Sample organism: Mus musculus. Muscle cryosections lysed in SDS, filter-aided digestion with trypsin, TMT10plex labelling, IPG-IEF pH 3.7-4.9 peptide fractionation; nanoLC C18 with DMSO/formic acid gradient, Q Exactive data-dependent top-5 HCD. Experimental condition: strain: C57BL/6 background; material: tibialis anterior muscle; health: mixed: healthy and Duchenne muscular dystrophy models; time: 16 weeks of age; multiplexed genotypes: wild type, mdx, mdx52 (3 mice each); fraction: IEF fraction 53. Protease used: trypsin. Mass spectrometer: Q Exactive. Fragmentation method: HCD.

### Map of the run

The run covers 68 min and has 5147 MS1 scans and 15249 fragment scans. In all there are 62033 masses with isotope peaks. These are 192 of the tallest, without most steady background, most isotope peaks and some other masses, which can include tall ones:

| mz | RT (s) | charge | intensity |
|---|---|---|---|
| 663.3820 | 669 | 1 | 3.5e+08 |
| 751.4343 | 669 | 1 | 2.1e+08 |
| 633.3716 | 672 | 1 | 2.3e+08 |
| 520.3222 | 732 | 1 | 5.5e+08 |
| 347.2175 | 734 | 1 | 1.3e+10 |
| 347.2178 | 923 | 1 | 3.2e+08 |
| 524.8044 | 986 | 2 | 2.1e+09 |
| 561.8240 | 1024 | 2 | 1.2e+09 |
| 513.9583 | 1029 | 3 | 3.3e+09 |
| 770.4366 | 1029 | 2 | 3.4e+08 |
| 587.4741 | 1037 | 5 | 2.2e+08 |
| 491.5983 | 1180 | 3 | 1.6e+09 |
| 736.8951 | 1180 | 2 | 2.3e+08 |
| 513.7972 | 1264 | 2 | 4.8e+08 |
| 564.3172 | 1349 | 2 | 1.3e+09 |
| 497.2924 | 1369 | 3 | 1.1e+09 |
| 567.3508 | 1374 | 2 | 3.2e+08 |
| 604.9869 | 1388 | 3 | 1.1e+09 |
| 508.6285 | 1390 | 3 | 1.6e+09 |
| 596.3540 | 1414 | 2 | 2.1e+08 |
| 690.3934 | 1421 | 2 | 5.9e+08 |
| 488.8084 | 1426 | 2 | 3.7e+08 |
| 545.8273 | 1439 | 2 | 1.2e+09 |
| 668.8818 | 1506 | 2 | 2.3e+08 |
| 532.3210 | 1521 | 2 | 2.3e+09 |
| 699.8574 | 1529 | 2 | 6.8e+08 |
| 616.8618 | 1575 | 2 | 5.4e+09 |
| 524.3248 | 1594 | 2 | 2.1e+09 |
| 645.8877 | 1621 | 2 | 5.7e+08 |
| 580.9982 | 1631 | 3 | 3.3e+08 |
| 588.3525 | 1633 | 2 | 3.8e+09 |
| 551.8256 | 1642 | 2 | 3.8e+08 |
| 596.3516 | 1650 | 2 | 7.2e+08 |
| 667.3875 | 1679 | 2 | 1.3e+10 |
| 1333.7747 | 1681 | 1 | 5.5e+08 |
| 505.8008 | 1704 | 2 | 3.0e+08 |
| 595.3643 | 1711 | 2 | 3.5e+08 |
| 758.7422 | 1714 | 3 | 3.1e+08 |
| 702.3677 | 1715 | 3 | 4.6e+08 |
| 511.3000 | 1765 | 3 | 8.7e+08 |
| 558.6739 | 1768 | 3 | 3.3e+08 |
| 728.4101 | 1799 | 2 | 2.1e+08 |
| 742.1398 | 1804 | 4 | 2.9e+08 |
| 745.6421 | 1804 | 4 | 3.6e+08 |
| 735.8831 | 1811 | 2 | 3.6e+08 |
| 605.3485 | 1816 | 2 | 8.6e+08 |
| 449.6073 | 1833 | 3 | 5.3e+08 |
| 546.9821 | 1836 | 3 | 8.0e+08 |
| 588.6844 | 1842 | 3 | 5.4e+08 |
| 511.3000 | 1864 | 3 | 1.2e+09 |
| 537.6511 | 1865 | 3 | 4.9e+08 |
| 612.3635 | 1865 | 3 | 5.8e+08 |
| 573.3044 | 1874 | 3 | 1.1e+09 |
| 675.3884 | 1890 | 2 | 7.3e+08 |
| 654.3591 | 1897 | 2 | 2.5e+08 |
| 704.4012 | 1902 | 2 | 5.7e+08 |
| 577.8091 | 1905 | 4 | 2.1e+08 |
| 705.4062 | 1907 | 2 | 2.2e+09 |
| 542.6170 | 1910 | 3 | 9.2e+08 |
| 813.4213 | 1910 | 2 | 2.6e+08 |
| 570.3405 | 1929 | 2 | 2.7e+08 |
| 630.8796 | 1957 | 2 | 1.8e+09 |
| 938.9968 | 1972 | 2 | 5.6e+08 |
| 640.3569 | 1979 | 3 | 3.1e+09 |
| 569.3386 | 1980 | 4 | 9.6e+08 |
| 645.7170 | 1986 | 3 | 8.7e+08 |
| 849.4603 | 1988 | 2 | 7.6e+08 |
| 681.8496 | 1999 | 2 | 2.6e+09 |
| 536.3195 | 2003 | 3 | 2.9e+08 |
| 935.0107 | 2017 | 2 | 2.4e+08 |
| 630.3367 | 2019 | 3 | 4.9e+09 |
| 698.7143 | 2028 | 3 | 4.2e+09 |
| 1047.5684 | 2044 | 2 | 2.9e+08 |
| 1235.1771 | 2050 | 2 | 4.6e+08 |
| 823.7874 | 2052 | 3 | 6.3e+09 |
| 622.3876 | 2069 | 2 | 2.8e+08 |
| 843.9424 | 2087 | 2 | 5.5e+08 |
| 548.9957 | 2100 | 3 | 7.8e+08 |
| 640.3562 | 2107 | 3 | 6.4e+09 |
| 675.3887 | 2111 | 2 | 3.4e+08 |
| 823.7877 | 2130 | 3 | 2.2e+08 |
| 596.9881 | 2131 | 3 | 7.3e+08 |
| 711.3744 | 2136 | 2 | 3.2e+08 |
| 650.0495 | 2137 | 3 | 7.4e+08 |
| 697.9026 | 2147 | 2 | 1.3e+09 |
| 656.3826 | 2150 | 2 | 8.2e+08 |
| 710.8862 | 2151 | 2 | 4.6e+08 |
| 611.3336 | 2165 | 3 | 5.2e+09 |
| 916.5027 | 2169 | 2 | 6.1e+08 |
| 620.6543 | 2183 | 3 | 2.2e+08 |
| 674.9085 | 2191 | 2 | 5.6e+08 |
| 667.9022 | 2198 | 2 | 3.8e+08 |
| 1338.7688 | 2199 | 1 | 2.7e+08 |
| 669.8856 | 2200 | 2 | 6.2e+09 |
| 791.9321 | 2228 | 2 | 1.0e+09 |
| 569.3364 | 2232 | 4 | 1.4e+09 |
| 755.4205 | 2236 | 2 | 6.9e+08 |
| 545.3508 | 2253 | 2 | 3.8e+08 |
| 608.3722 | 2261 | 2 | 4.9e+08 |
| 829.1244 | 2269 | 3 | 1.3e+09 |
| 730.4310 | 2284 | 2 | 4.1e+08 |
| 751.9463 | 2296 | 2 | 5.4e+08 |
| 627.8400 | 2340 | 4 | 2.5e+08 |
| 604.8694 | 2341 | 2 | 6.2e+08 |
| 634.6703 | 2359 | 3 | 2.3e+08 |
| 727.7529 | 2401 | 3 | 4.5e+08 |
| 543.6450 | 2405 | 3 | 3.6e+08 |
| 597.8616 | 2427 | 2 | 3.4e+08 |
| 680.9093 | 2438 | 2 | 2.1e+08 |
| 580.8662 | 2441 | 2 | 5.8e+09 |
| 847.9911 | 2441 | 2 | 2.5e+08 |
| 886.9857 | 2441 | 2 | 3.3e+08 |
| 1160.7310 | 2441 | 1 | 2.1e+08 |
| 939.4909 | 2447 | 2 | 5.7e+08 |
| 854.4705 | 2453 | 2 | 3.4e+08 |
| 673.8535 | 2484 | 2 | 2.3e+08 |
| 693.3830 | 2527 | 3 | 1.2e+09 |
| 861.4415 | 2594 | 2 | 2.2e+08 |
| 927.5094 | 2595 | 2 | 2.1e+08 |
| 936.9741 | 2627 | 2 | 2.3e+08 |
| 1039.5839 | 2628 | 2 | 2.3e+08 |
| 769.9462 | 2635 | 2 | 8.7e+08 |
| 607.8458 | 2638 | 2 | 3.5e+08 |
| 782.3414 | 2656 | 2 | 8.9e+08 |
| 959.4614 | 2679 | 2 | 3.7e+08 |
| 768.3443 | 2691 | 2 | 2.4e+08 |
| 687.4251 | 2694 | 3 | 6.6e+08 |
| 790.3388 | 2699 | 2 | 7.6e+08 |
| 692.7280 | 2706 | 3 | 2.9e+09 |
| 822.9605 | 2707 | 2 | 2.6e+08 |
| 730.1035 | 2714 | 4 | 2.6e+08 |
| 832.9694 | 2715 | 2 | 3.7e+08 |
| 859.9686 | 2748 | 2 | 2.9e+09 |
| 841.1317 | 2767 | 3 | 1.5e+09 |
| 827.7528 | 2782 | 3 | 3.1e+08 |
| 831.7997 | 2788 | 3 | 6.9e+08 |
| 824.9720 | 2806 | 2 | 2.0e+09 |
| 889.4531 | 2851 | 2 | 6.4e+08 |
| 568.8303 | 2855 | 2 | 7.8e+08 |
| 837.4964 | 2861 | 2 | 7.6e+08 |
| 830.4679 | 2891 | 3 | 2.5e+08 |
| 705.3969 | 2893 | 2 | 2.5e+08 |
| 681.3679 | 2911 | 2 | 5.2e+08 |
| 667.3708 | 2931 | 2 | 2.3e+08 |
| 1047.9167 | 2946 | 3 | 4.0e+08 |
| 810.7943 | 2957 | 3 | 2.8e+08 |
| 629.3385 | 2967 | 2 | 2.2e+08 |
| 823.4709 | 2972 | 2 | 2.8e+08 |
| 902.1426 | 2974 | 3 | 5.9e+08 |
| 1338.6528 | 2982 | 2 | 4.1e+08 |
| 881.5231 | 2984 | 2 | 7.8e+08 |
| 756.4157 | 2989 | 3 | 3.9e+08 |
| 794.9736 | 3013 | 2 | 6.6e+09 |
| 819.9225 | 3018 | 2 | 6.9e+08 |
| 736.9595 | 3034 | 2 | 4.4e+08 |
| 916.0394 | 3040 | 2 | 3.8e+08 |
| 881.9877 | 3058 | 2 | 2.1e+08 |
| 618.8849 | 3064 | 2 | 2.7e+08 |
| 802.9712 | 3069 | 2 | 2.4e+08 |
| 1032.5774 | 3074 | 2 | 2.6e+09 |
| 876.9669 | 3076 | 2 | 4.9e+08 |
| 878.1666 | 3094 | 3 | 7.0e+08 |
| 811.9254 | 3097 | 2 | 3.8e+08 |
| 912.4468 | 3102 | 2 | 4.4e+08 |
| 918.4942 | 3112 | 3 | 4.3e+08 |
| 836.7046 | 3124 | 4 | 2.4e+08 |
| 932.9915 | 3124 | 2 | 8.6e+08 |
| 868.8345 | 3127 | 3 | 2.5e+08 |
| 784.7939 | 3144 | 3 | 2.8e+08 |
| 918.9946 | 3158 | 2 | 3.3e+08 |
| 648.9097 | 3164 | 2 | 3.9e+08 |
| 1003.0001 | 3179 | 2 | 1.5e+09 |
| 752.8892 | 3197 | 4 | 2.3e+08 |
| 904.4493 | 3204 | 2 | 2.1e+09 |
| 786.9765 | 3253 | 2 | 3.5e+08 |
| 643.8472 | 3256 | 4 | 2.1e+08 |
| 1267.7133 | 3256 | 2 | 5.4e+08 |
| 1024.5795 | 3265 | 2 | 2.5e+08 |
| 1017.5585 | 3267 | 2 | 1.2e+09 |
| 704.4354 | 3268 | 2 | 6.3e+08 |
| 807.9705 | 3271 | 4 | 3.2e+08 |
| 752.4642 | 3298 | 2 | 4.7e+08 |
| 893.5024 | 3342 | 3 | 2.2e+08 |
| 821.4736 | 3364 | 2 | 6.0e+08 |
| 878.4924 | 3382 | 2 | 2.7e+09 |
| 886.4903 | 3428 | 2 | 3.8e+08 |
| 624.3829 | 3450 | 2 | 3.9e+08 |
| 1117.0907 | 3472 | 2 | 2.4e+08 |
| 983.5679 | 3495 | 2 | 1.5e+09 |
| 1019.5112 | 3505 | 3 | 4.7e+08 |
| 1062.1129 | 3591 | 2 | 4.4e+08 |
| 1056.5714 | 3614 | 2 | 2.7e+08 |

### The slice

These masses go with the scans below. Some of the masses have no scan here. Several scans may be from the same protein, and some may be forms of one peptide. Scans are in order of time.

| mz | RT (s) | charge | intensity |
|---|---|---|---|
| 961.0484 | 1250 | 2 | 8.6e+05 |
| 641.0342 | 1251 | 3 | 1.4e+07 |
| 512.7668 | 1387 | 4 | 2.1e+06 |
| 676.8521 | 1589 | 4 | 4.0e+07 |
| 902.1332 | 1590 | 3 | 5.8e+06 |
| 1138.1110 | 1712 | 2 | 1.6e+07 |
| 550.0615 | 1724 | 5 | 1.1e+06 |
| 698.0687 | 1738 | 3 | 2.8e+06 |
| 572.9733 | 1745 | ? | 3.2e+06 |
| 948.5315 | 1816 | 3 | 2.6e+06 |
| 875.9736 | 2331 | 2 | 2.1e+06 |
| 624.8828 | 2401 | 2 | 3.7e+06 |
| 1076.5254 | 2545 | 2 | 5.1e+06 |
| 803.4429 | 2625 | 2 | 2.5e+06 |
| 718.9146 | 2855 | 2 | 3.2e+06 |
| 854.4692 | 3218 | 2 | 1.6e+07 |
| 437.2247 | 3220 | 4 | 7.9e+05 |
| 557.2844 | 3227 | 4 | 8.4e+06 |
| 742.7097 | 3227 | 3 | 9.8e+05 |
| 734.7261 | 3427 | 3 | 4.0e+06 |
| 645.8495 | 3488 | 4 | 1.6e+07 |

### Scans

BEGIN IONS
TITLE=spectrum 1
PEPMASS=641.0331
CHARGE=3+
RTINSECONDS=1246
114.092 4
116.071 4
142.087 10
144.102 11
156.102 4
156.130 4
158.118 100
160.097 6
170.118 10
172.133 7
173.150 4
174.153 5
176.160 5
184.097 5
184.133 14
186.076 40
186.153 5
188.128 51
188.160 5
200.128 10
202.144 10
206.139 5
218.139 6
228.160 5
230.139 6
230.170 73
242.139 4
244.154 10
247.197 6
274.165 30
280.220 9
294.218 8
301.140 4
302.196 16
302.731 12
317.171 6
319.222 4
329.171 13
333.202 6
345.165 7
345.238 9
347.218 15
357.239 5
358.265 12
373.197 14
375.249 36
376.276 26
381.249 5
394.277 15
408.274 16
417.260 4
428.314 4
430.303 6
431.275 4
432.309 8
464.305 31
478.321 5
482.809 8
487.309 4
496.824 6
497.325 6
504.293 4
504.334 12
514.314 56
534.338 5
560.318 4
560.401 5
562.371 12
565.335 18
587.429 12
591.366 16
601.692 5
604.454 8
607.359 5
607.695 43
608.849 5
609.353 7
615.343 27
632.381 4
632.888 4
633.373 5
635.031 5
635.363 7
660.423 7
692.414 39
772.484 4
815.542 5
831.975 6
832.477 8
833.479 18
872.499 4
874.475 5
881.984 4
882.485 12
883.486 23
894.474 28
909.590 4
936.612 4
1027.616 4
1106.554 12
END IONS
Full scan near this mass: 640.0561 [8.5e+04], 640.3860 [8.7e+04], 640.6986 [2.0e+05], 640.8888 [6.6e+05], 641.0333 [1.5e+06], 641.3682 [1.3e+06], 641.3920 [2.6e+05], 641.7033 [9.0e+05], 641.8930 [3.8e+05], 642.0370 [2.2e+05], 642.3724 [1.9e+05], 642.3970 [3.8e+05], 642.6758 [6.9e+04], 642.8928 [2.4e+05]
Peptide candidates:
#1 [TMT6plex]-K[TMT6plex]K[Succinyl]PDSDTSQK[TMT6plex]: 90%
Protein: Isoform 2 of Aspartyl/asparaginyl beta-hydroxylase (Asph, Q8BSY0-2) (or a close relative)
Annotated peaks: 230.170 (intact tag), 514.314 (b4^2), 692.414 (y4), 894.474 (y6), 615.343 (b6^2), 376.276 (y1), 591.366 (y3), 408.274 (b2^2), 504.334 (y2), 587.429 (b1), 358.265 (y1-H2O), 1106.554 (y8), 244.154 (y2-NH3^2), 294.218 (b1^2), 635.363 (parent-NH3^3), 815.542 (b2), 635.031 (parent-H2O^3), 1027.616 (b4), 487.309 (y2-NH3)

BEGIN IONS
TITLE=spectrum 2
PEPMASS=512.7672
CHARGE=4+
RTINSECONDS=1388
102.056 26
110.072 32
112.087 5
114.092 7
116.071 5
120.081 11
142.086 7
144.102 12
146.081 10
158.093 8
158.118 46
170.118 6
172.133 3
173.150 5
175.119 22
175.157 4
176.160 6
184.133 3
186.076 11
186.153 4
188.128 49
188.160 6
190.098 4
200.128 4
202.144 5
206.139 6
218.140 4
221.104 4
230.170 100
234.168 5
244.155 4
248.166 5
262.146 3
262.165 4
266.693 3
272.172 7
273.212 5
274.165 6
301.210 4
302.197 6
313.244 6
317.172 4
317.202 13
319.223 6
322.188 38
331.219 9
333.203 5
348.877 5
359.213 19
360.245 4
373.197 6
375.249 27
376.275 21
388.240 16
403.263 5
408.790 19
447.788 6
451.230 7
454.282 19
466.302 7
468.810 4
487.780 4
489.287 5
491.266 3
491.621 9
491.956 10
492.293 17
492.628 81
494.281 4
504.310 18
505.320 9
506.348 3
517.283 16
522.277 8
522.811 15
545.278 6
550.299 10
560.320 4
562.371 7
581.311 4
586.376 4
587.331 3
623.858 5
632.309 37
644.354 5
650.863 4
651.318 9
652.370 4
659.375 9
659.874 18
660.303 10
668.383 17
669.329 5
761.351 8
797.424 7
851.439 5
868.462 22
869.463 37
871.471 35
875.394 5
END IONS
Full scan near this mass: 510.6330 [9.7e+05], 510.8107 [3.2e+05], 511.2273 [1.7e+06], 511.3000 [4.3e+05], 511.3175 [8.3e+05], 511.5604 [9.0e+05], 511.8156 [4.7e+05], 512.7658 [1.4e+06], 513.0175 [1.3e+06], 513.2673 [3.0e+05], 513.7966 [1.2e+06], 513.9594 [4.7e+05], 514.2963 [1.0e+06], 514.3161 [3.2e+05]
Peptide candidates:
#1 [TMT6plex]-SAEDENEHK[TMT6plex]VEFR: 99%
Protein: BTB/POZ domain-containing protein KCTD3 (Kctd3, Q8BFX3)
Annotated peaks: 230.170 (intact tag), 322.188 (y2), 632.309 (b4), 110.072 (imm. H), 102.056 (imm. E), 175.119 (y1), 454.282 (y5^2), 517.283 (b3), 388.240 (b2), 522.811 (y6^2), 317.202 (b1), 120.081 (imm. F), 550.299 (y4), 761.351 (b5), 158.093 (y1-NH3), 451.230 (y3), 489.287 (a3), 644.354 (y8^2), 875.394 (b6), 112.087 (imm. R-NH3), 348.877 (y6^3), 586.376 (internal-K[TMT6plex]VE), 360.245 (a2), 587.331 (y7^2)

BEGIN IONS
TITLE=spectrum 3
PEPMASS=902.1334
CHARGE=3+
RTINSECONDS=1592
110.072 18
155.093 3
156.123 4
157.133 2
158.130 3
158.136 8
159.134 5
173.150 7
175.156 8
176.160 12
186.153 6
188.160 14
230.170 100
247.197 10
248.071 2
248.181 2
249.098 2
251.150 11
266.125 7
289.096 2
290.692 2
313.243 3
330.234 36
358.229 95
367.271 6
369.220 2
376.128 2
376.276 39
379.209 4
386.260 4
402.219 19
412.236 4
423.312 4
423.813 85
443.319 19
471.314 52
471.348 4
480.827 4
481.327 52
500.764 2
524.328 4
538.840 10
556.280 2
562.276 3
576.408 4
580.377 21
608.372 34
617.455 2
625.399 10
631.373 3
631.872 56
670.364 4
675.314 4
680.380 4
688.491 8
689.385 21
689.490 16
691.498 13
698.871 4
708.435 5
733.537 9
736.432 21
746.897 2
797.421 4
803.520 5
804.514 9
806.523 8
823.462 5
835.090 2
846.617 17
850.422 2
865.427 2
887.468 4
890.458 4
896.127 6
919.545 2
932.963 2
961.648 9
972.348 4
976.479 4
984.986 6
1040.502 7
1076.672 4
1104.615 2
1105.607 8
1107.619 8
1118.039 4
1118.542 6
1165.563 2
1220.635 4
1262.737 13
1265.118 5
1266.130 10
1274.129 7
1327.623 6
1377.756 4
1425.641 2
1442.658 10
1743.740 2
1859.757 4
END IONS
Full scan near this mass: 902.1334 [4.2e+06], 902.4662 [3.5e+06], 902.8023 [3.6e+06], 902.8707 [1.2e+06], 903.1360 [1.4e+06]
Peptide candidates:
#1 [TMT6plex]-QLHQSC[Carbamidomethyl]QTDDGEDDLK[TMT6plex]K[TMT6plex]: 99%
Protein: COP9 signalosome complex subunit 2 (Cops2, P61202)
Annotated peaks: 230.170 (intact tag), 358.229 (b1), 423.813 (y3^2), 631.872 (y7^2), 481.327 (y4^2), 471.314 (b2), 376.276 (y1), 330.234 (a1), 608.372 (b3), 580.377 (a3), 736.432 (b4), 689.385 (y8^2), 443.319 (a2), 110.072 (imm. H), 846.617 (y3), 1262.737 (y7), 251.150 (internal-LH), 538.840 (y5^2), 1442.658 (b10), 733.537 (y2), 961.648 (y4), 1040.502 (y14-NH3^2), 266.125 (internal-HQ), 984.986 (y13^2), 1327.623 (b9), 896.127 (parent-H2O^3), 367.271 (y2^2), 823.462 (b5), 708.435 (a4), 412.236 (b5^2), 379.209 (internal-LHQ), 976.479 (y13-NH3^2), 471.348 (internal-LK[TMT6plex]), 1076.672 (y5), 1377.756 (y8), 797.421 (y10^2), 680.380 (y8-H2O^2), 1743.740 (b13), 932.963 (y12-NH3^2), 556.280 (b7^2), 746.897 (y9^2), 289.096 (internal-C[Carbamidomethyl]Q), 1425.641 (b10-NH3), 376.128 (internal-QSC[Carbamidomethyl]), 248.071 (internal-SC[Carbamidomethyl]), 1165.563 (y16-NH3^2)

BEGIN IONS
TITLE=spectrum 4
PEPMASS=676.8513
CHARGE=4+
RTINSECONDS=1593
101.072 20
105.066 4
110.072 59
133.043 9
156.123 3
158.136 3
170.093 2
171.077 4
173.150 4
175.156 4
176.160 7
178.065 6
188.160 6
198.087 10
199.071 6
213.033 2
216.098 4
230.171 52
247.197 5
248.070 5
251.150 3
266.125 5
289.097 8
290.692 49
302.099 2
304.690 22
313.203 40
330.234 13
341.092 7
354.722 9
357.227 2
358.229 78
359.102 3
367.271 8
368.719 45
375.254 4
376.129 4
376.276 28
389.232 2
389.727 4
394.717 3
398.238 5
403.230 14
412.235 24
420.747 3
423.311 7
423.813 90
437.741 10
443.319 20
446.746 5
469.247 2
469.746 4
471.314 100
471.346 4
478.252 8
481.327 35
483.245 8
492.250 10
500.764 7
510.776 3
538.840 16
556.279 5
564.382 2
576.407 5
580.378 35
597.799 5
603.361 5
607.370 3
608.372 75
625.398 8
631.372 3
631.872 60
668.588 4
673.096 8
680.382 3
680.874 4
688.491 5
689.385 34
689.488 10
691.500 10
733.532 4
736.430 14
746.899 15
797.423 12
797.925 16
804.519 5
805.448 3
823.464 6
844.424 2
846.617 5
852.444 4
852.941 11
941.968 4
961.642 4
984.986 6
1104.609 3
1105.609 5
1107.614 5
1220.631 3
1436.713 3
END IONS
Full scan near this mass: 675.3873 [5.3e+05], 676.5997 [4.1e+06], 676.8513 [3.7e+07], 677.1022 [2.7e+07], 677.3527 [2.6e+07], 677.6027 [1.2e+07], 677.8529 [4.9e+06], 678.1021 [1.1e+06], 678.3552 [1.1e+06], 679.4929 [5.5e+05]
Same neutral mass as scan 3, at another charge and at about the same time. Shared peaks include scan 3's y4, y4^2, y5^2, y7^2, y8^2, y9^2, y10^2 and y13^2.
Peptide candidates:
#1 [TMT6plex]-QLHQSC[Carbamidomethyl]QTDDGEDDLK[TMT6plex]K[TMT6plex]: 99%
Protein: COP9 signalosome complex subunit 2 (Cops2, P61202)
Annotated peaks: 471.314 (b2), 423.813 (y3^2), 358.229 (b1), 608.372 (b3), 631.872 (y7^2), 110.072 (imm. H), 230.171 (intact tag), 368.719 (b4^2), 580.378 (a3), 481.327 (y4^2), 689.385 (y8^2), 376.276 (y1), 412.235 (b5^2), 304.690 (b3^2), 443.319 (a2), 101.072 (imm. Q), 797.925 (y10^2 isotope), 538.840 (y5^2), 746.899 (y9^2), 403.230 (b5-H2O^2), 736.430 (b4), 330.234 (a1), 797.423 (y10^2), 852.941 (y11-NH3^2), 492.250 (b6^2), 198.087 (internal-QS-H2O), 133.043 (imm. C(cam)), 483.245 (b6-H2O^2), 289.097 (internal-C[Carbamidomethyl]Q), 367.271 (y2^2), 984.986 (y13^2), 823.464 (b5), 556.279 (b7^2), 846.617 (y3), 248.070 (internal-SC[Carbamidomethyl]), 266.125 (internal-HQ), 603.361 (y6^2), 597.799 (b8-H2O^2), 216.098 (internal-QS), 852.444 (y11-H2O^2), 471.346 (internal-LK[TMT6plex]), 680.874 (y8-NH3^2), 961.642 (y4), 733.532 (y2), 376.129 (internal-QSC[Carbamidomethyl]), 251.150 (internal-LH), 680.382 (y8-H2O^2), 805.448 (b5-H2O), 302.099 (internal-DGE)

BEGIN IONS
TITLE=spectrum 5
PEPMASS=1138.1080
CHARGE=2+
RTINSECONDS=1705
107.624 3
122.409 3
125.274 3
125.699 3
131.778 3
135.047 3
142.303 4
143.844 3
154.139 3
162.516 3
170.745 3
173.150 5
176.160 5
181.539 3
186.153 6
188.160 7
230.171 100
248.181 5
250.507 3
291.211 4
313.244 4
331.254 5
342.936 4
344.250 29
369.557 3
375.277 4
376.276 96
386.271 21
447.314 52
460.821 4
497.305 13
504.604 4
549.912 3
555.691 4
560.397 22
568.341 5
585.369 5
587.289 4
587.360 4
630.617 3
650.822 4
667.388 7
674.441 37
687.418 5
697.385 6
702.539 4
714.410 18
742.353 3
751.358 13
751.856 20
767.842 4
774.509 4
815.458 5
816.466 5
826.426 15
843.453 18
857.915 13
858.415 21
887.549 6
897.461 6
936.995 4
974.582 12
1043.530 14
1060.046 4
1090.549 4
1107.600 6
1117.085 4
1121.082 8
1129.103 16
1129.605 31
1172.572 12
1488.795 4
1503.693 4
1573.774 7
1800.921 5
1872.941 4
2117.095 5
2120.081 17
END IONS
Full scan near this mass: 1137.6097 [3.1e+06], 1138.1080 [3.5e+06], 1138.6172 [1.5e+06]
Peptide candidates: no peptide assigned

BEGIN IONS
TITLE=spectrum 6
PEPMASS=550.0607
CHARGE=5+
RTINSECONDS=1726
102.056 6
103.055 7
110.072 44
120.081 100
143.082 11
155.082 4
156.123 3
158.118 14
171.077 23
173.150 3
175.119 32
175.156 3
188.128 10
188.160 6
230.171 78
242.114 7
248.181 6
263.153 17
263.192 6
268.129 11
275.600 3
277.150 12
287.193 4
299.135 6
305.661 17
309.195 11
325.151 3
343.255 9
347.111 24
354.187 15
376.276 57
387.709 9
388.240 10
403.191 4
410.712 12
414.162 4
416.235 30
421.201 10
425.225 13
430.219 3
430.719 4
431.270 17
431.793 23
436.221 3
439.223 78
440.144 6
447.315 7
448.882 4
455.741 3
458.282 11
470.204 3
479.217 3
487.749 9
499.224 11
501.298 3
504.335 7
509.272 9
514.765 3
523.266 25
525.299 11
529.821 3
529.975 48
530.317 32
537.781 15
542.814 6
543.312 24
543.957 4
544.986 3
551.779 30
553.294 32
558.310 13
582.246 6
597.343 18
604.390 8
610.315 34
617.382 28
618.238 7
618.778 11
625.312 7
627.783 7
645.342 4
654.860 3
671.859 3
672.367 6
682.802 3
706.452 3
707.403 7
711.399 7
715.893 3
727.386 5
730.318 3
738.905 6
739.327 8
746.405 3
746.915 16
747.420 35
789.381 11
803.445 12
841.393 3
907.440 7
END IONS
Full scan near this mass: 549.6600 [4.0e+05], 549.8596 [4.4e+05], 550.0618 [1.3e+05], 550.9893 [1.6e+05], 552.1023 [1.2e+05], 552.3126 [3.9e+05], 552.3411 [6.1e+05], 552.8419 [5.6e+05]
Peptide candidates: unknown

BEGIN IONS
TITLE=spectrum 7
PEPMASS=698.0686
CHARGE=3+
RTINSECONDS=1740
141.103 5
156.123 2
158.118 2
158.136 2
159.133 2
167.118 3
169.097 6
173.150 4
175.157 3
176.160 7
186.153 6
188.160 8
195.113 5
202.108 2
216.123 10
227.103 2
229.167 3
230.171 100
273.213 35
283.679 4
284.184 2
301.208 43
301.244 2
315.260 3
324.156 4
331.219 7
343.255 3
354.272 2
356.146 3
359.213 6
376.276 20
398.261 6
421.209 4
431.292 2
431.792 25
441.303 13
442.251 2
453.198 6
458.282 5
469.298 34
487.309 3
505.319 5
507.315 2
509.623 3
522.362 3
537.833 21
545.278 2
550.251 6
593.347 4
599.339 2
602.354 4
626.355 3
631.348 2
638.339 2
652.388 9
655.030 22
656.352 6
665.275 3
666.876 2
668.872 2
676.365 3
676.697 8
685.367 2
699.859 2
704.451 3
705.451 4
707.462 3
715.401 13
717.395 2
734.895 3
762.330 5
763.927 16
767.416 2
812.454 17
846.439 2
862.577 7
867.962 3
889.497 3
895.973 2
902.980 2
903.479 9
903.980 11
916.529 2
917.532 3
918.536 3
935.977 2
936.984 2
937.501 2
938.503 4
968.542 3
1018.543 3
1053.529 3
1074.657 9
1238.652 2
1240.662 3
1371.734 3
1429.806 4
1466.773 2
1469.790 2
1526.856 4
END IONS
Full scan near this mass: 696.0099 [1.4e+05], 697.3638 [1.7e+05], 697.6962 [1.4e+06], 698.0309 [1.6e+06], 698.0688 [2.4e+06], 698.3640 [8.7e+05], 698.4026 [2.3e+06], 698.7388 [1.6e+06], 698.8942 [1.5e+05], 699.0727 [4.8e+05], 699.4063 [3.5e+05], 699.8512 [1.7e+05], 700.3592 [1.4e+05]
Peptide candidates:
#1 [TMT6plex]-APAPPAM[Oxidation]HAVPR[Methyl]GFGK[TMT6plex]: 30%
Protein: F-box and leucine-rich repeat protein 18 (Fbxl18, E9PYR1), if the peptide is right
Annotated peaks: 230.171 (intact tag), 301.208 (b1), 273.213 (a1), 469.298 (b3), 537.833 (y8^2), 376.276 (y1), 812.454 (y13^2), 763.927 (y12^2), 441.303 (a3), 715.401 (y11^2), 1074.657 (y8), 398.261 (b2), 1429.806 (y11), 1526.856 (y12), 1018.543 (b8)

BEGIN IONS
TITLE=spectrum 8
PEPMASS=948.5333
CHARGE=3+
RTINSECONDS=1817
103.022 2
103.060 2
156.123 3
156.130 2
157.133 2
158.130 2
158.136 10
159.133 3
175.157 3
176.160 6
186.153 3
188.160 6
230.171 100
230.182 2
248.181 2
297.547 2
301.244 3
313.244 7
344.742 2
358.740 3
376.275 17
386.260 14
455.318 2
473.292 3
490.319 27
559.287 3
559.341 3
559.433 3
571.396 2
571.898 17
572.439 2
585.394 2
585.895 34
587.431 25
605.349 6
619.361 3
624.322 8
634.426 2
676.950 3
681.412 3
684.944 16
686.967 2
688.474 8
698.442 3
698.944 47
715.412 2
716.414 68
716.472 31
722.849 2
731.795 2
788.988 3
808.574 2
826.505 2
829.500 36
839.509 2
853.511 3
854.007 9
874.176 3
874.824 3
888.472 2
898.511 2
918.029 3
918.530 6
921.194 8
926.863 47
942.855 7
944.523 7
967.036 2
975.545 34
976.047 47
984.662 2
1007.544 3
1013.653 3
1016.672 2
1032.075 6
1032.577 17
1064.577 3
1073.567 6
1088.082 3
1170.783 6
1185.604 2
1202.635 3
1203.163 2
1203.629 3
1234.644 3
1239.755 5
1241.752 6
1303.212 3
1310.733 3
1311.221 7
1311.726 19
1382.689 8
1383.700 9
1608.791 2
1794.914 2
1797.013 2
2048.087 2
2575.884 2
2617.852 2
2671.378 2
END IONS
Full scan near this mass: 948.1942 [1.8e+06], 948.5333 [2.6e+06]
Peptide candidates:
#1 [TMT6plex]-K[TMT6plex]EPK[TMT6plex]PEPM[Oxidation]EEDLPENK[TMT6plex] as its M+1 isotope: 90%
#2 [TMT6plex]-K[TMT6plex]EPK[TMT6plex]PEP[Oxidation]MEEDLPENK[TMT6plex] as its M+1 isotope: 10%
Positional isomers that this scan does not fully resolve.
Protein: Stress-induced-phosphoprotein 1 (Stip1, Q60864)
Annotated peaks under the best match: 230.171 (intact tag), 716.414 (y4), 926.863 (parent-CH4SO^3), 698.944 (b6^2), 829.500 (y5), 585.895 (b4^2), 716.472 (b2), 490.319 (y2), 587.431 (b1), 376.275 (y1), 688.474 (a2), 944.523 (y6), 1073.567 (y7), 1170.783 (b4), 559.433 (a1), 681.412 (internal-EPK[TMT6plex]P), 1007.544 (b11^2), 473.292 (y2-NH3), 358.740 (b2^2), 619.361 (y3), 634.426 (b5^2), 1608.791 (y12-CH4SO)

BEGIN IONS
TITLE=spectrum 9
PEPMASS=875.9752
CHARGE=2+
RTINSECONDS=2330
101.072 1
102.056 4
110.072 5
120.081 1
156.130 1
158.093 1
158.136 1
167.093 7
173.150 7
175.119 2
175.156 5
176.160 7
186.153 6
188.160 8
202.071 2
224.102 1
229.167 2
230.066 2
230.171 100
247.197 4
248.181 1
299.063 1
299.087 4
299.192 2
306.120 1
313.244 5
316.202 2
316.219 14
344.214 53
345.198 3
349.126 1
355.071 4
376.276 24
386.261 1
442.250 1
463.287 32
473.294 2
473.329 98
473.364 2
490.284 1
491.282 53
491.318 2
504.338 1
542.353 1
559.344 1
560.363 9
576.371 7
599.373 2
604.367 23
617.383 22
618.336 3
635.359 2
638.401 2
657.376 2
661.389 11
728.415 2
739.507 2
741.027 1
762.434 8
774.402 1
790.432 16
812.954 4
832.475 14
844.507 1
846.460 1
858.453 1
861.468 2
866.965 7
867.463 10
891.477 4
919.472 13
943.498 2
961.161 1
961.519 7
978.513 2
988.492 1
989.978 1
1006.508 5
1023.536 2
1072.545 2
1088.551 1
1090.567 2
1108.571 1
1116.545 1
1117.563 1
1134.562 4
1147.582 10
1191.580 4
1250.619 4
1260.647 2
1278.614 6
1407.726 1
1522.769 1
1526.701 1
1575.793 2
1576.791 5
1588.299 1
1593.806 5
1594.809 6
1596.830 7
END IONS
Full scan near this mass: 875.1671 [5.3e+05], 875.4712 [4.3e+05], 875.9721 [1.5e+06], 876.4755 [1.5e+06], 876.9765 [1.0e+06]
Peptide candidates:
#1 [TMT6plex]-NFLGEESQGSPK[TMT6plex]: 99%
Protein: RIKEN cDNA 9330159F19 gene (9330159F19Rik, D3Z623)
Annotated peaks: 230.171 (intact tag), 473.329 (y2), 491.282 (b2), 344.214 (b1), 463.287 (a2), 376.276 (y1), 604.367 (b3), 617.383 (y4), 790.432 (b5), 832.475 (y6), 316.219 (a1), 919.472 (b6), 661.389 (b4), 867.463 (parent-NH3^2), 1147.582 (y9), 560.363 (y3), 762.434 (a5), 576.371 (a3), 866.965 (parent-H2O^2), 961.519 (y7), 1278.614 (b10), 1006.508 (b7), 1191.580 (b9), 1134.562 (b8), 891.477 (a6), 102.056 (imm. E), 1250.619 (a10), 728.415 (y5-NH3), 978.513 (a7), 599.373 (y4-H2O), 1072.545 (y8-H2O), 943.498 (y7-H2O), 1090.567 (y8), 988.492 (b7-H2O), 1116.545 (b8-H2O), 1407.726 (y11), 120.081 (imm. F), 101.072 (imm. Q), 542.353 (y3-H2O)

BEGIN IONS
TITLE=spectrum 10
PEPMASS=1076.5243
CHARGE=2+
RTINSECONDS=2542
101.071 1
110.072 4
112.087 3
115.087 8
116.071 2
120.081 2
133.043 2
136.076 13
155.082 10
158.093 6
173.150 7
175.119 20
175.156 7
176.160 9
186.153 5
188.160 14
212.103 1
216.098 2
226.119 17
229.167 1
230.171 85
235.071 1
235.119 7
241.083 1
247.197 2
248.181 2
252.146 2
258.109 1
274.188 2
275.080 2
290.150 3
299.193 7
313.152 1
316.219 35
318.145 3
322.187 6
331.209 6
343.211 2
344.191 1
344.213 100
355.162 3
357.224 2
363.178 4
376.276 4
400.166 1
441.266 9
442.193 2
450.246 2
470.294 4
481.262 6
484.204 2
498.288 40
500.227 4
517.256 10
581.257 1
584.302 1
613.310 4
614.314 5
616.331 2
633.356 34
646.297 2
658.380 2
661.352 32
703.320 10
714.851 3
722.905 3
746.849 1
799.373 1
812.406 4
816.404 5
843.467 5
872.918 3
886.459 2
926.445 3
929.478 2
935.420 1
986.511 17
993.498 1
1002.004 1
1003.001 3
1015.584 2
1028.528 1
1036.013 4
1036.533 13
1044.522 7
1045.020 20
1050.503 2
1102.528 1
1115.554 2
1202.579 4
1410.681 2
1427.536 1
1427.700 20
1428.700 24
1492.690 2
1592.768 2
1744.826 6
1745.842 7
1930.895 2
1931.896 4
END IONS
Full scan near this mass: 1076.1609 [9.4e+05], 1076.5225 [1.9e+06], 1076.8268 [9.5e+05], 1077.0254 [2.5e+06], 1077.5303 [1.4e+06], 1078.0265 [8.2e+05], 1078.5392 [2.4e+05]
Peptide candidates:
#1 [TMT6plex]-NPGYPQSEGLLGEC[Carbamidomethyl]M[Oxidation]VR: 99%
Protein: Endophilin-A2 (Sh3gl1, Q62419)
Annotated peaks: 344.213 (b1), 230.171 (intact tag), 498.288 (b3), 316.219 (a1), 633.356 (a4), 661.352 (b4), 1428.700 (y13-CH4SO isotope), 175.119 (y1), 1427.700 (y13-CH4SO), 986.511 (y9-CH4SO), 136.076 (imm. Y), 703.320 (y6-CH4SO), 517.256 (y4-CH4SO), 441.266 (b2), 1044.522 (parent-CH4SO^2), 1745.842 (y16-CH4SO isotope), 158.093 (y1-NH3), 481.262 (b3-NH3), 1744.826 (y16-CH4SO), 816.404 (y7-CH4SO), 1202.579 (y11-CH4SO), 470.294 (a3), 318.145 (internal-PGY), 112.087 (imm. R-NH3), 357.224 (y3-CH4SO), 133.043 (imm. C(cam)), 442.193 (internal-PQSE), 886.459 (b6), 274.188 (y2), 646.297 (y5-CH4SO), 1115.554 (y10-CH4SO), 1050.503 (y9), 581.257 (y4), 313.152 (internal-PQS), 101.071 (imm. Q)

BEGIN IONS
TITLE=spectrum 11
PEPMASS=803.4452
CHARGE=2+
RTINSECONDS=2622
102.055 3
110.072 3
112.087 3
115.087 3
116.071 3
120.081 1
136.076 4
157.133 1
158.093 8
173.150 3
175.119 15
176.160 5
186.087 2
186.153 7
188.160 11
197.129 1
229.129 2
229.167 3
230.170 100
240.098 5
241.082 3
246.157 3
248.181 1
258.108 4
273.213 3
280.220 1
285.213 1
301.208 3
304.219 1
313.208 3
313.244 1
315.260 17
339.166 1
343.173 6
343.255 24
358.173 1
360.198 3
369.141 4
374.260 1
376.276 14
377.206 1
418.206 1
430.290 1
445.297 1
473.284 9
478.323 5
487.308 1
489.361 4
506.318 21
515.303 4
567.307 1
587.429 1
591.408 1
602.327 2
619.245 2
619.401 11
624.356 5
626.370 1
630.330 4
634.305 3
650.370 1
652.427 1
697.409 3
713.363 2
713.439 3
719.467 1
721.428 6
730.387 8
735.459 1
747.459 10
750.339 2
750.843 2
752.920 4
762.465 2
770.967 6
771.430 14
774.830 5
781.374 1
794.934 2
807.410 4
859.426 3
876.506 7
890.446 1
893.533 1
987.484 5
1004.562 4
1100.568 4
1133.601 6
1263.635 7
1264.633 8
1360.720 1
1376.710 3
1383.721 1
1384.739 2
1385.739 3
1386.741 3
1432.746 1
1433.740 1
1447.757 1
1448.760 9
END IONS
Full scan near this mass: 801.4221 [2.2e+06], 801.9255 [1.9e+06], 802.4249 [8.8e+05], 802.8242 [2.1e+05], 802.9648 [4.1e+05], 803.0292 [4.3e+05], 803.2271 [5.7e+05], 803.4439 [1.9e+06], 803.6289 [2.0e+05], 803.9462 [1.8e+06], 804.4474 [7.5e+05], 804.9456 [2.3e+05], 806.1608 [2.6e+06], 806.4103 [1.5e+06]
Peptide candidates:
#1 [TMT6plex]-LYLQEQELNAR: 99%
Protein: Ubiquitin carboxyl-terminal hydrolase 38 (Usp38, Q8BW70)
Annotated peaks: 230.170 (intact tag), 343.255 (b1), 506.318 (b2), 315.260 (a1), 175.119 (y1), 619.401 (b3), 747.459 (b4), 473.284 (y4), 1264.633 (y10 isotope), 730.387 (y6), 158.093 (y1-NH3), 1263.635 (y10), 876.506 (b5), 1133.601 (b7), 343.173 (y3-NH3), 478.323 (a2), 987.484 (y8), 1100.568 (y9), 136.076 (imm. Y), 1004.562 (b6), 112.087 (imm. R-NH3), 102.055 (imm. E), 246.157 (y2), 360.198 (y3), 859.426 (y7), 229.129 (y2-NH3), 794.934 (parent-NH3^2), 713.363 (y6-NH3), 602.327 (y5), 1360.720 (b9), 591.408 (a3), 719.467 (a4)

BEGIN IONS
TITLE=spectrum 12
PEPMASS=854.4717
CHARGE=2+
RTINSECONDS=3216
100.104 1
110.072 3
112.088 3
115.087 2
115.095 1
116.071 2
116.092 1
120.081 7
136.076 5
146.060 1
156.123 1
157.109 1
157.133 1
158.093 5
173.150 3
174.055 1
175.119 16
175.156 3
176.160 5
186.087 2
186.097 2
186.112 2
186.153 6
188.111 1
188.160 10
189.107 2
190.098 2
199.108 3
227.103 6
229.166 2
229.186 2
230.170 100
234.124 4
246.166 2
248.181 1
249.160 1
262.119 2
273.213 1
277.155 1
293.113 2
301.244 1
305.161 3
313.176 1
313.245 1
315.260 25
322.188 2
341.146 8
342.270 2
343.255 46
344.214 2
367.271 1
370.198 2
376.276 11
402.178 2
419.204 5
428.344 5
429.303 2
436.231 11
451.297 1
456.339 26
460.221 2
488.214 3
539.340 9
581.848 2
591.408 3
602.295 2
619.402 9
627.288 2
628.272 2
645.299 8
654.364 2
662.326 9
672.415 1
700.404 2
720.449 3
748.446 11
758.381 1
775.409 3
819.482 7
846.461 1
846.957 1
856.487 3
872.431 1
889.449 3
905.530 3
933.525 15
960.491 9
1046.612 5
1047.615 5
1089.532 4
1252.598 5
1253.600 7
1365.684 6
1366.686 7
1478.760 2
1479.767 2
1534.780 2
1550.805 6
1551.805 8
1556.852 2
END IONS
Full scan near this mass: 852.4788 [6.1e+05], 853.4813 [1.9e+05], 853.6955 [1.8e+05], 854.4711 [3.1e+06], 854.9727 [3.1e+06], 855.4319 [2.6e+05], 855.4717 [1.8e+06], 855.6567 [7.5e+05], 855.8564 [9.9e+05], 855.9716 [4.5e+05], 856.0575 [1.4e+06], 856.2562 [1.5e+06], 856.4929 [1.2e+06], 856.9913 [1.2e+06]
Peptide candidates:
#1 [TMT6plex]-LLYEANLPENFR: 99%
Protein: Stromal membrane-associated protein 1 (Smap1, Q91VZ6)
Annotated peaks: 230.170 (intact tag), 343.255 (b1), 456.339 (b2), 315.260 (a1), 175.119 (y1), 933.525 (b6), 436.231 (y3), 748.446 (b4), 619.402 (b3), 960.491 (y8), 662.326 (y5), 645.299 (y5-NH3), 341.146 (internal-PEN), 1253.600 (y10 isotope), 819.482 (b5), 1366.686 (y11 isotope), 120.081 (imm. F), 227.103 (internal-PE), 1365.684 (y11), 1252.598 (y10), 136.076 (imm. Y), 419.204 (y3-NH3), 428.344 (a2), 158.093 (y1-NH3), 1046.612 (b7), 1047.615 (b7 isotope), 234.124 (internal-NF-CO), 1089.532 (y9), 488.214 (internal-PENF), 720.449 (a4), 591.408 (a3), 905.530 (a6), 199.108 (internal-PE-CO), 889.449 (y7), 305.161 (y2-NH3), 775.409 (y6), 112.088 (imm. R-NH3), 322.188 (y2), 293.113 (internal-YE), 186.087 (internal-AN), 262.119 (internal-NF), 872.431 (y7-NH3), 277.155 (internal-LY), 157.109 (y1-H2O), 249.160 (internal-LY-CO), 758.381 (y6-NH3)

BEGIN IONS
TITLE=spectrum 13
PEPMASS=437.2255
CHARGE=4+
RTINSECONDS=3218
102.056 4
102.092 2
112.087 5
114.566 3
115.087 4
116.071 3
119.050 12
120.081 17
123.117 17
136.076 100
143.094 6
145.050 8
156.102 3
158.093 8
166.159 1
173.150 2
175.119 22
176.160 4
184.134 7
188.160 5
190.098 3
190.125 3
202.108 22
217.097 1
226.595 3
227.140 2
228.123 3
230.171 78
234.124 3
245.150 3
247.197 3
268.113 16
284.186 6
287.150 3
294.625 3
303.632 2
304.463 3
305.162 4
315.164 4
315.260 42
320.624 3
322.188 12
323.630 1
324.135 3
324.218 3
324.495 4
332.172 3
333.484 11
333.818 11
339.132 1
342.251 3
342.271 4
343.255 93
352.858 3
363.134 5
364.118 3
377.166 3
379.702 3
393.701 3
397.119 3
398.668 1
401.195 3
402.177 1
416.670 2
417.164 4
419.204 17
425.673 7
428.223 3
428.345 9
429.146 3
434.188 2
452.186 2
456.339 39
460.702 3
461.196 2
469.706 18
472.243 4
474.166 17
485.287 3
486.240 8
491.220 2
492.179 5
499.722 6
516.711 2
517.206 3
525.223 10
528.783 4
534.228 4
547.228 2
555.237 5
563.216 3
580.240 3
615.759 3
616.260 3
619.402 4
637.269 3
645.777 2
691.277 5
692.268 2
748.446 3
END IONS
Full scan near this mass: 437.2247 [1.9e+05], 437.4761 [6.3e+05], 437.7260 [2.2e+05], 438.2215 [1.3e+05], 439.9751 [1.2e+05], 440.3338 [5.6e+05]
Relative to scan 12, the neutral mass is about 37.94 Da heavier. Shared peaks include that scan's b1, b2, b3, b4, y1 and y2.
Peptide candidates:
#1 [TMT6plex]-LLYEANLPENFR with a calcium ion in place of two protons (+37.947 Da); the site is not settled: 90%
Protein: Stromal membrane-associated protein 1 (Smap1, Q91VZ6)
Annotated peaks: 136.076 (imm. Y), 343.255 (b1), 230.171 (intact tag), 315.260 (a1), 456.339 (b2), 175.119 (y1), 120.081 (imm. F), 419.204 (y3-NH3), 322.188 (y2), 428.345 (a2), 158.093 (y1-NH3), 499.722 (y8^2), 555.237 (y9-H2O^2), 112.087 (imm. R-NH3), 492.179 (internal-NLPE[Cation:Ca]), 619.402 (b3), 102.056 (imm. E), 305.162 (y2-NH3), 637.269 (y10-NH3^2), 748.446 (b4), 645.777 (y10^2), 398.668 (y6-NH3^2)

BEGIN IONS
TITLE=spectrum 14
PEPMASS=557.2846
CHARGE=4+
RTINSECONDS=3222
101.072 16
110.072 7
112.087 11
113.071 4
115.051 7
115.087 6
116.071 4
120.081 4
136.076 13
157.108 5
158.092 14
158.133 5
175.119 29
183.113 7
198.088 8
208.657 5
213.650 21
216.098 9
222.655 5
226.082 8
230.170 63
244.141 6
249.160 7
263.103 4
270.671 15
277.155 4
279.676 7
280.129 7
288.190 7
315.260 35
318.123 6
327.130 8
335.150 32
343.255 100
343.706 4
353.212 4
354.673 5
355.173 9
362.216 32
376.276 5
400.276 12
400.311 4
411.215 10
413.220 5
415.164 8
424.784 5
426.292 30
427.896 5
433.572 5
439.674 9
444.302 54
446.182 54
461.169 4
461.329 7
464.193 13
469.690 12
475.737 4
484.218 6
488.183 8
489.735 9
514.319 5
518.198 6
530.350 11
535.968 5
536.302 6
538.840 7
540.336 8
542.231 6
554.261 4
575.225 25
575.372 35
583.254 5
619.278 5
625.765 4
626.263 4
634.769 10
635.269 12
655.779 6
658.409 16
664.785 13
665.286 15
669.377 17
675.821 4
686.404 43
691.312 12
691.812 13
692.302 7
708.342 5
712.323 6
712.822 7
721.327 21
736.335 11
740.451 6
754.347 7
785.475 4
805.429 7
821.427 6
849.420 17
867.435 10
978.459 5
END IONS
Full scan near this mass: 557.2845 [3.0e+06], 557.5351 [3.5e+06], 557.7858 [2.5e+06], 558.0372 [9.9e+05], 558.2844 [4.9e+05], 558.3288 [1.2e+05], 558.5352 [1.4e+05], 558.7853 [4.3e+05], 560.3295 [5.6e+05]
Peptide candidates:
#1 [TMT6plex]-ITNQVIYLNPPIEEC[Carbamidomethyl]R + a calcium ion in place of two protons (+37.947 Da) (site open): 90%
Protein: Cytoplasmic dynein 1 heavy chain 1 (Dync1h1, Q9JHU4)
Annotated peaks: 343.255 (b1), 230.170 (intact tag), 446.182 (y3-H2O), 444.302 (b2), 686.404 (b4), 315.260 (a1), 335.150 (y2), 426.292 (b2-H2O), 175.119 (y1), 721.327 (y11^2), 669.377 (b4-NH3), 101.072 (imm. Q), 658.409 (a4), 665.286 (y10^2 isotope), 158.092 (y1-NH3), 136.076 (imm. Y), 664.785 (y10^2), 464.193 (y3), 469.690 (y7^2), 530.350 (a3), 112.087 (imm. R-NH3), 216.098 (internal-TN), 198.088 (internal-TN-H2O), 540.336 (b3-H2O), 249.160 (internal-IY-CO), 712.822 (y11-H2O^2 isotope), 712.323 (y11-H2O^2), 518.198 (y8-NH3^2), 318.123 (y2-NH3), 655.779 (y10-H2O^2), 583.254 (y9^2), 157.108 (y1-H2O), 277.155 (internal-IY), 785.475 (b5)

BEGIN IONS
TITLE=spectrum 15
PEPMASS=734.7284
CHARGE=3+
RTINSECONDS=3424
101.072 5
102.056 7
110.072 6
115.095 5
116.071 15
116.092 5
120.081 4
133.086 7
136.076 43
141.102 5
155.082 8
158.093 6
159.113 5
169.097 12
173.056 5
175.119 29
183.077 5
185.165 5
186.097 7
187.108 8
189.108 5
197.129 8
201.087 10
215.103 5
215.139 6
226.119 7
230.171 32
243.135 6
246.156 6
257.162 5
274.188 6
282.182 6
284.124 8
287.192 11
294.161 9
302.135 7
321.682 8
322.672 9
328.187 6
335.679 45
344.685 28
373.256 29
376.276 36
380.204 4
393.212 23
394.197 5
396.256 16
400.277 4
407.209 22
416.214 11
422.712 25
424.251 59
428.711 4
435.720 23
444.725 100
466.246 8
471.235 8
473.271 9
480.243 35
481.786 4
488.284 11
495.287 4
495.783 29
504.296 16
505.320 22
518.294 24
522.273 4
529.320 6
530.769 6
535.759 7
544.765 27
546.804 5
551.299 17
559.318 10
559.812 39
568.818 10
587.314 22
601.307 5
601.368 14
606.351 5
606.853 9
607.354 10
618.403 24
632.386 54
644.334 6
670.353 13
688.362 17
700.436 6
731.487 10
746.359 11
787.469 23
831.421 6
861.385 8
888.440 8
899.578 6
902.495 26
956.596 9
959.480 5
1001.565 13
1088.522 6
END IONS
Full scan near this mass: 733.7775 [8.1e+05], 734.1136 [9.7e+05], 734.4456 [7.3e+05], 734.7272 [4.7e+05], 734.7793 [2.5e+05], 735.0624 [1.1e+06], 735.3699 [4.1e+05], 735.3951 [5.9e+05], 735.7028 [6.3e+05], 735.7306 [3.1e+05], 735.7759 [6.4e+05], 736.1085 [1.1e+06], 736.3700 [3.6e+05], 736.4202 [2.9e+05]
Peptide candidates:
#1 [TMT6plex]-GHYTE[Methyl]GAELVDSVLDVVR: 90%
Protein: Tubulin beta-4B chain (Tubb4b, P68372) (or a close relative)
Annotated peaks: 444.725 (b6^2), 424.251 (b2), 335.679 (b4-H2O^2), 136.076 (imm. Y), 480.243 (b7^2), 230.171 (intact tag), 175.119 (y1), 373.256 (y3), 344.685 (b4^2), 544.765 (b8^2), 902.495 (y8), 435.720 (b6-H2O^2), 787.469 (y7), 407.209 (b5-H2O^2), 587.314 (b3), 688.362 (b4), 396.256 (a2), 601.368 (y5), 670.353 (b4-H2O), 1001.565 (y9), 169.097 (internal-SV-H2O), 416.214 (b5^2), 488.284 (y4), 287.192 (b1), 201.087 (internal-E[Methyl]G), 559.318 (a3), 294.161 (b3^2), 471.235 (b7-H2O^2), 888.440 (b6), 284.124 (internal-TE[Methyl]G-H2O), 187.108 (internal-SV), 102.056 (imm. E), 302.135 (internal-TE[Methyl]G), 535.759 (b8-H2O^2), 274.188 (y2), 831.421 (b5), 700.436 (y6), 215.139 (internal-EL-CO), 110.072 (imm. H), 328.187 (internal-LVD), 243.135 (internal-EL), 158.093 (y1-NH3), 1088.522 (b8), 601.307 (b9^2), 257.162 (y2-NH3), 183.077 (internal-E[Methyl]G-H2O), 959.480 (b7), 215.103 (internal-VD), 159.113 (internal-SV-CO)

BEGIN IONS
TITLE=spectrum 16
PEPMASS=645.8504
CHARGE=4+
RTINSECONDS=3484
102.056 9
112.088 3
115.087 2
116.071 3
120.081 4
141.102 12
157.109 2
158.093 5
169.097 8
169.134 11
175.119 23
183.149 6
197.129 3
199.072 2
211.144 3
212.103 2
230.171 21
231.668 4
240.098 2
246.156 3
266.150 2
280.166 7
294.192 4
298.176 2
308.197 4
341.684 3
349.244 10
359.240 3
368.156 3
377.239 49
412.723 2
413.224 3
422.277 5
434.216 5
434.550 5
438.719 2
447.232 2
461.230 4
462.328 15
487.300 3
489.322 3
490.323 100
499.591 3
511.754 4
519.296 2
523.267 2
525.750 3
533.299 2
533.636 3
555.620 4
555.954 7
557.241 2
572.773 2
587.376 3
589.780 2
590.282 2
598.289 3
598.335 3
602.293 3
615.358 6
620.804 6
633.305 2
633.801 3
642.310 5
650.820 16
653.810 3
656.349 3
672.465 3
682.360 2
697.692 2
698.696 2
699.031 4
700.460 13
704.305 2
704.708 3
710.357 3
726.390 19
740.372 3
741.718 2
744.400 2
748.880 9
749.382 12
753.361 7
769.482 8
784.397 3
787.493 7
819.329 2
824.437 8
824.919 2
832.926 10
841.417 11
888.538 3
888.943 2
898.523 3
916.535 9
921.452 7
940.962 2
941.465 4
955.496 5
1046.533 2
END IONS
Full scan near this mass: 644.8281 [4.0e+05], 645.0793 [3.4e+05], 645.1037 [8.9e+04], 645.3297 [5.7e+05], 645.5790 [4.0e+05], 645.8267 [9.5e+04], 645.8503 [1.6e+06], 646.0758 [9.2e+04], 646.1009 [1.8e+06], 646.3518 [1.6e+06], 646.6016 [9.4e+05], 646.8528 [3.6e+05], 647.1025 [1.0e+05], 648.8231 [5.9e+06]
Peptide candidates: unidentified

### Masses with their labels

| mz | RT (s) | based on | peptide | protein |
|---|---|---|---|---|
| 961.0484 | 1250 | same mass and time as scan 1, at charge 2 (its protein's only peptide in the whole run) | [TMT6plex]-K[TMT6plex]K[Succinyl]PDSDTSQK[TMT6plex] | Asph (or a close relative) (rests on one peptide) |
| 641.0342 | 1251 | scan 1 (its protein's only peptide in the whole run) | [TMT6plex]-K[TMT6plex]K[Succinyl]PDSDTSQK[TMT6plex] | Asph (or a close relative) (rests on one peptide) |
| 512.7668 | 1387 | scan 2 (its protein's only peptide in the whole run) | [TMT6plex]-SAEDENEHK[TMT6plex]VEFR | Kctd3 (rests on one peptide) |
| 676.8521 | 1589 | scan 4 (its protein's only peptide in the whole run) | [TMT6plex]-QLHQSC[Carbamidomethyl]QTDDGEDDLK[TMT6plex]K[TMT6plex] | Cops2 (rests on one peptide) |
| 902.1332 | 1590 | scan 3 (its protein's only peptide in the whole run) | [TMT6plex]-QLHQSC[Carbamidomethyl]QTDDGEDDLK[TMT6plex]K[TMT6plex] | Cops2 (rests on one peptide) |
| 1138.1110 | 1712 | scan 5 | no label | - |
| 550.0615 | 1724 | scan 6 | no label | - |
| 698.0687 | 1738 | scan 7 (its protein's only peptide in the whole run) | [TMT6plex]-APAPPAM[Oxidation]HAVPR[Methyl]GFGK[TMT6plex] (only a guess) | Fbxl18, if the peptide is right (rests on one peptide) |
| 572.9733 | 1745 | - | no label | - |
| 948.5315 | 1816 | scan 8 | [TMT6plex]-K[TMT6plex]EPK[TMT6plex]PEPM[Oxidation]EEDLPENK[TMT6plex] as its M+1 isotope (site uncertain) | Stip1 |
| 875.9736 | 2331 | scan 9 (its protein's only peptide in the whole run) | [TMT6plex]-NFLGEESQGSPK[TMT6plex] | RIKEN cDNA 9330159F19 gene (D3Z623) (rests on one peptide) |
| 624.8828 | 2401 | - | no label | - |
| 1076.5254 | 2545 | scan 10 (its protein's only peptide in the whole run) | [TMT6plex]-NPGYPQSEGLLGEC[Carbamidomethyl]M[Oxidation]VR | Sh3gl1 (rests on one peptide) |
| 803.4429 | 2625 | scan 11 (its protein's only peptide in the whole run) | [TMT6plex]-LYLQEQELNAR | Usp38 (rests on one peptide) |
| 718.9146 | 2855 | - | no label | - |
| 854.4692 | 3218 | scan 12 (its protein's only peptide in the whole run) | [TMT6plex]-LLYEANLPENFR | Smap1 (rests on one peptide) |
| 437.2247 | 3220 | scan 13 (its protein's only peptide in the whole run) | [TMT6plex]-LLYEANLPENFR with a calcium ion in place of two protons (+37.947 Da); the site is not settled | Smap1 (rests on one peptide) |
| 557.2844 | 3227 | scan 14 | [TMT6plex]-ITNQVIYLNPPIEEC[Carbamidomethyl]R, carrying a calcium ion in place of two protons (+37.947 Da) at an undetermined site | Dync1h1 |
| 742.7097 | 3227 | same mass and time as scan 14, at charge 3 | [TMT6plex]-ITNQVIYLNPPIEEC[Carbamidomethyl]R plus a calcium ion in place of two protons (+37.947 Da), site not determined | Dync1h1 |
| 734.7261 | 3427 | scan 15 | [TMT6plex]-GHYTE[Methyl]GAELVDSVLDVVR | Tubb4b (or a close relative) |
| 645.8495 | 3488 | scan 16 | no label | - |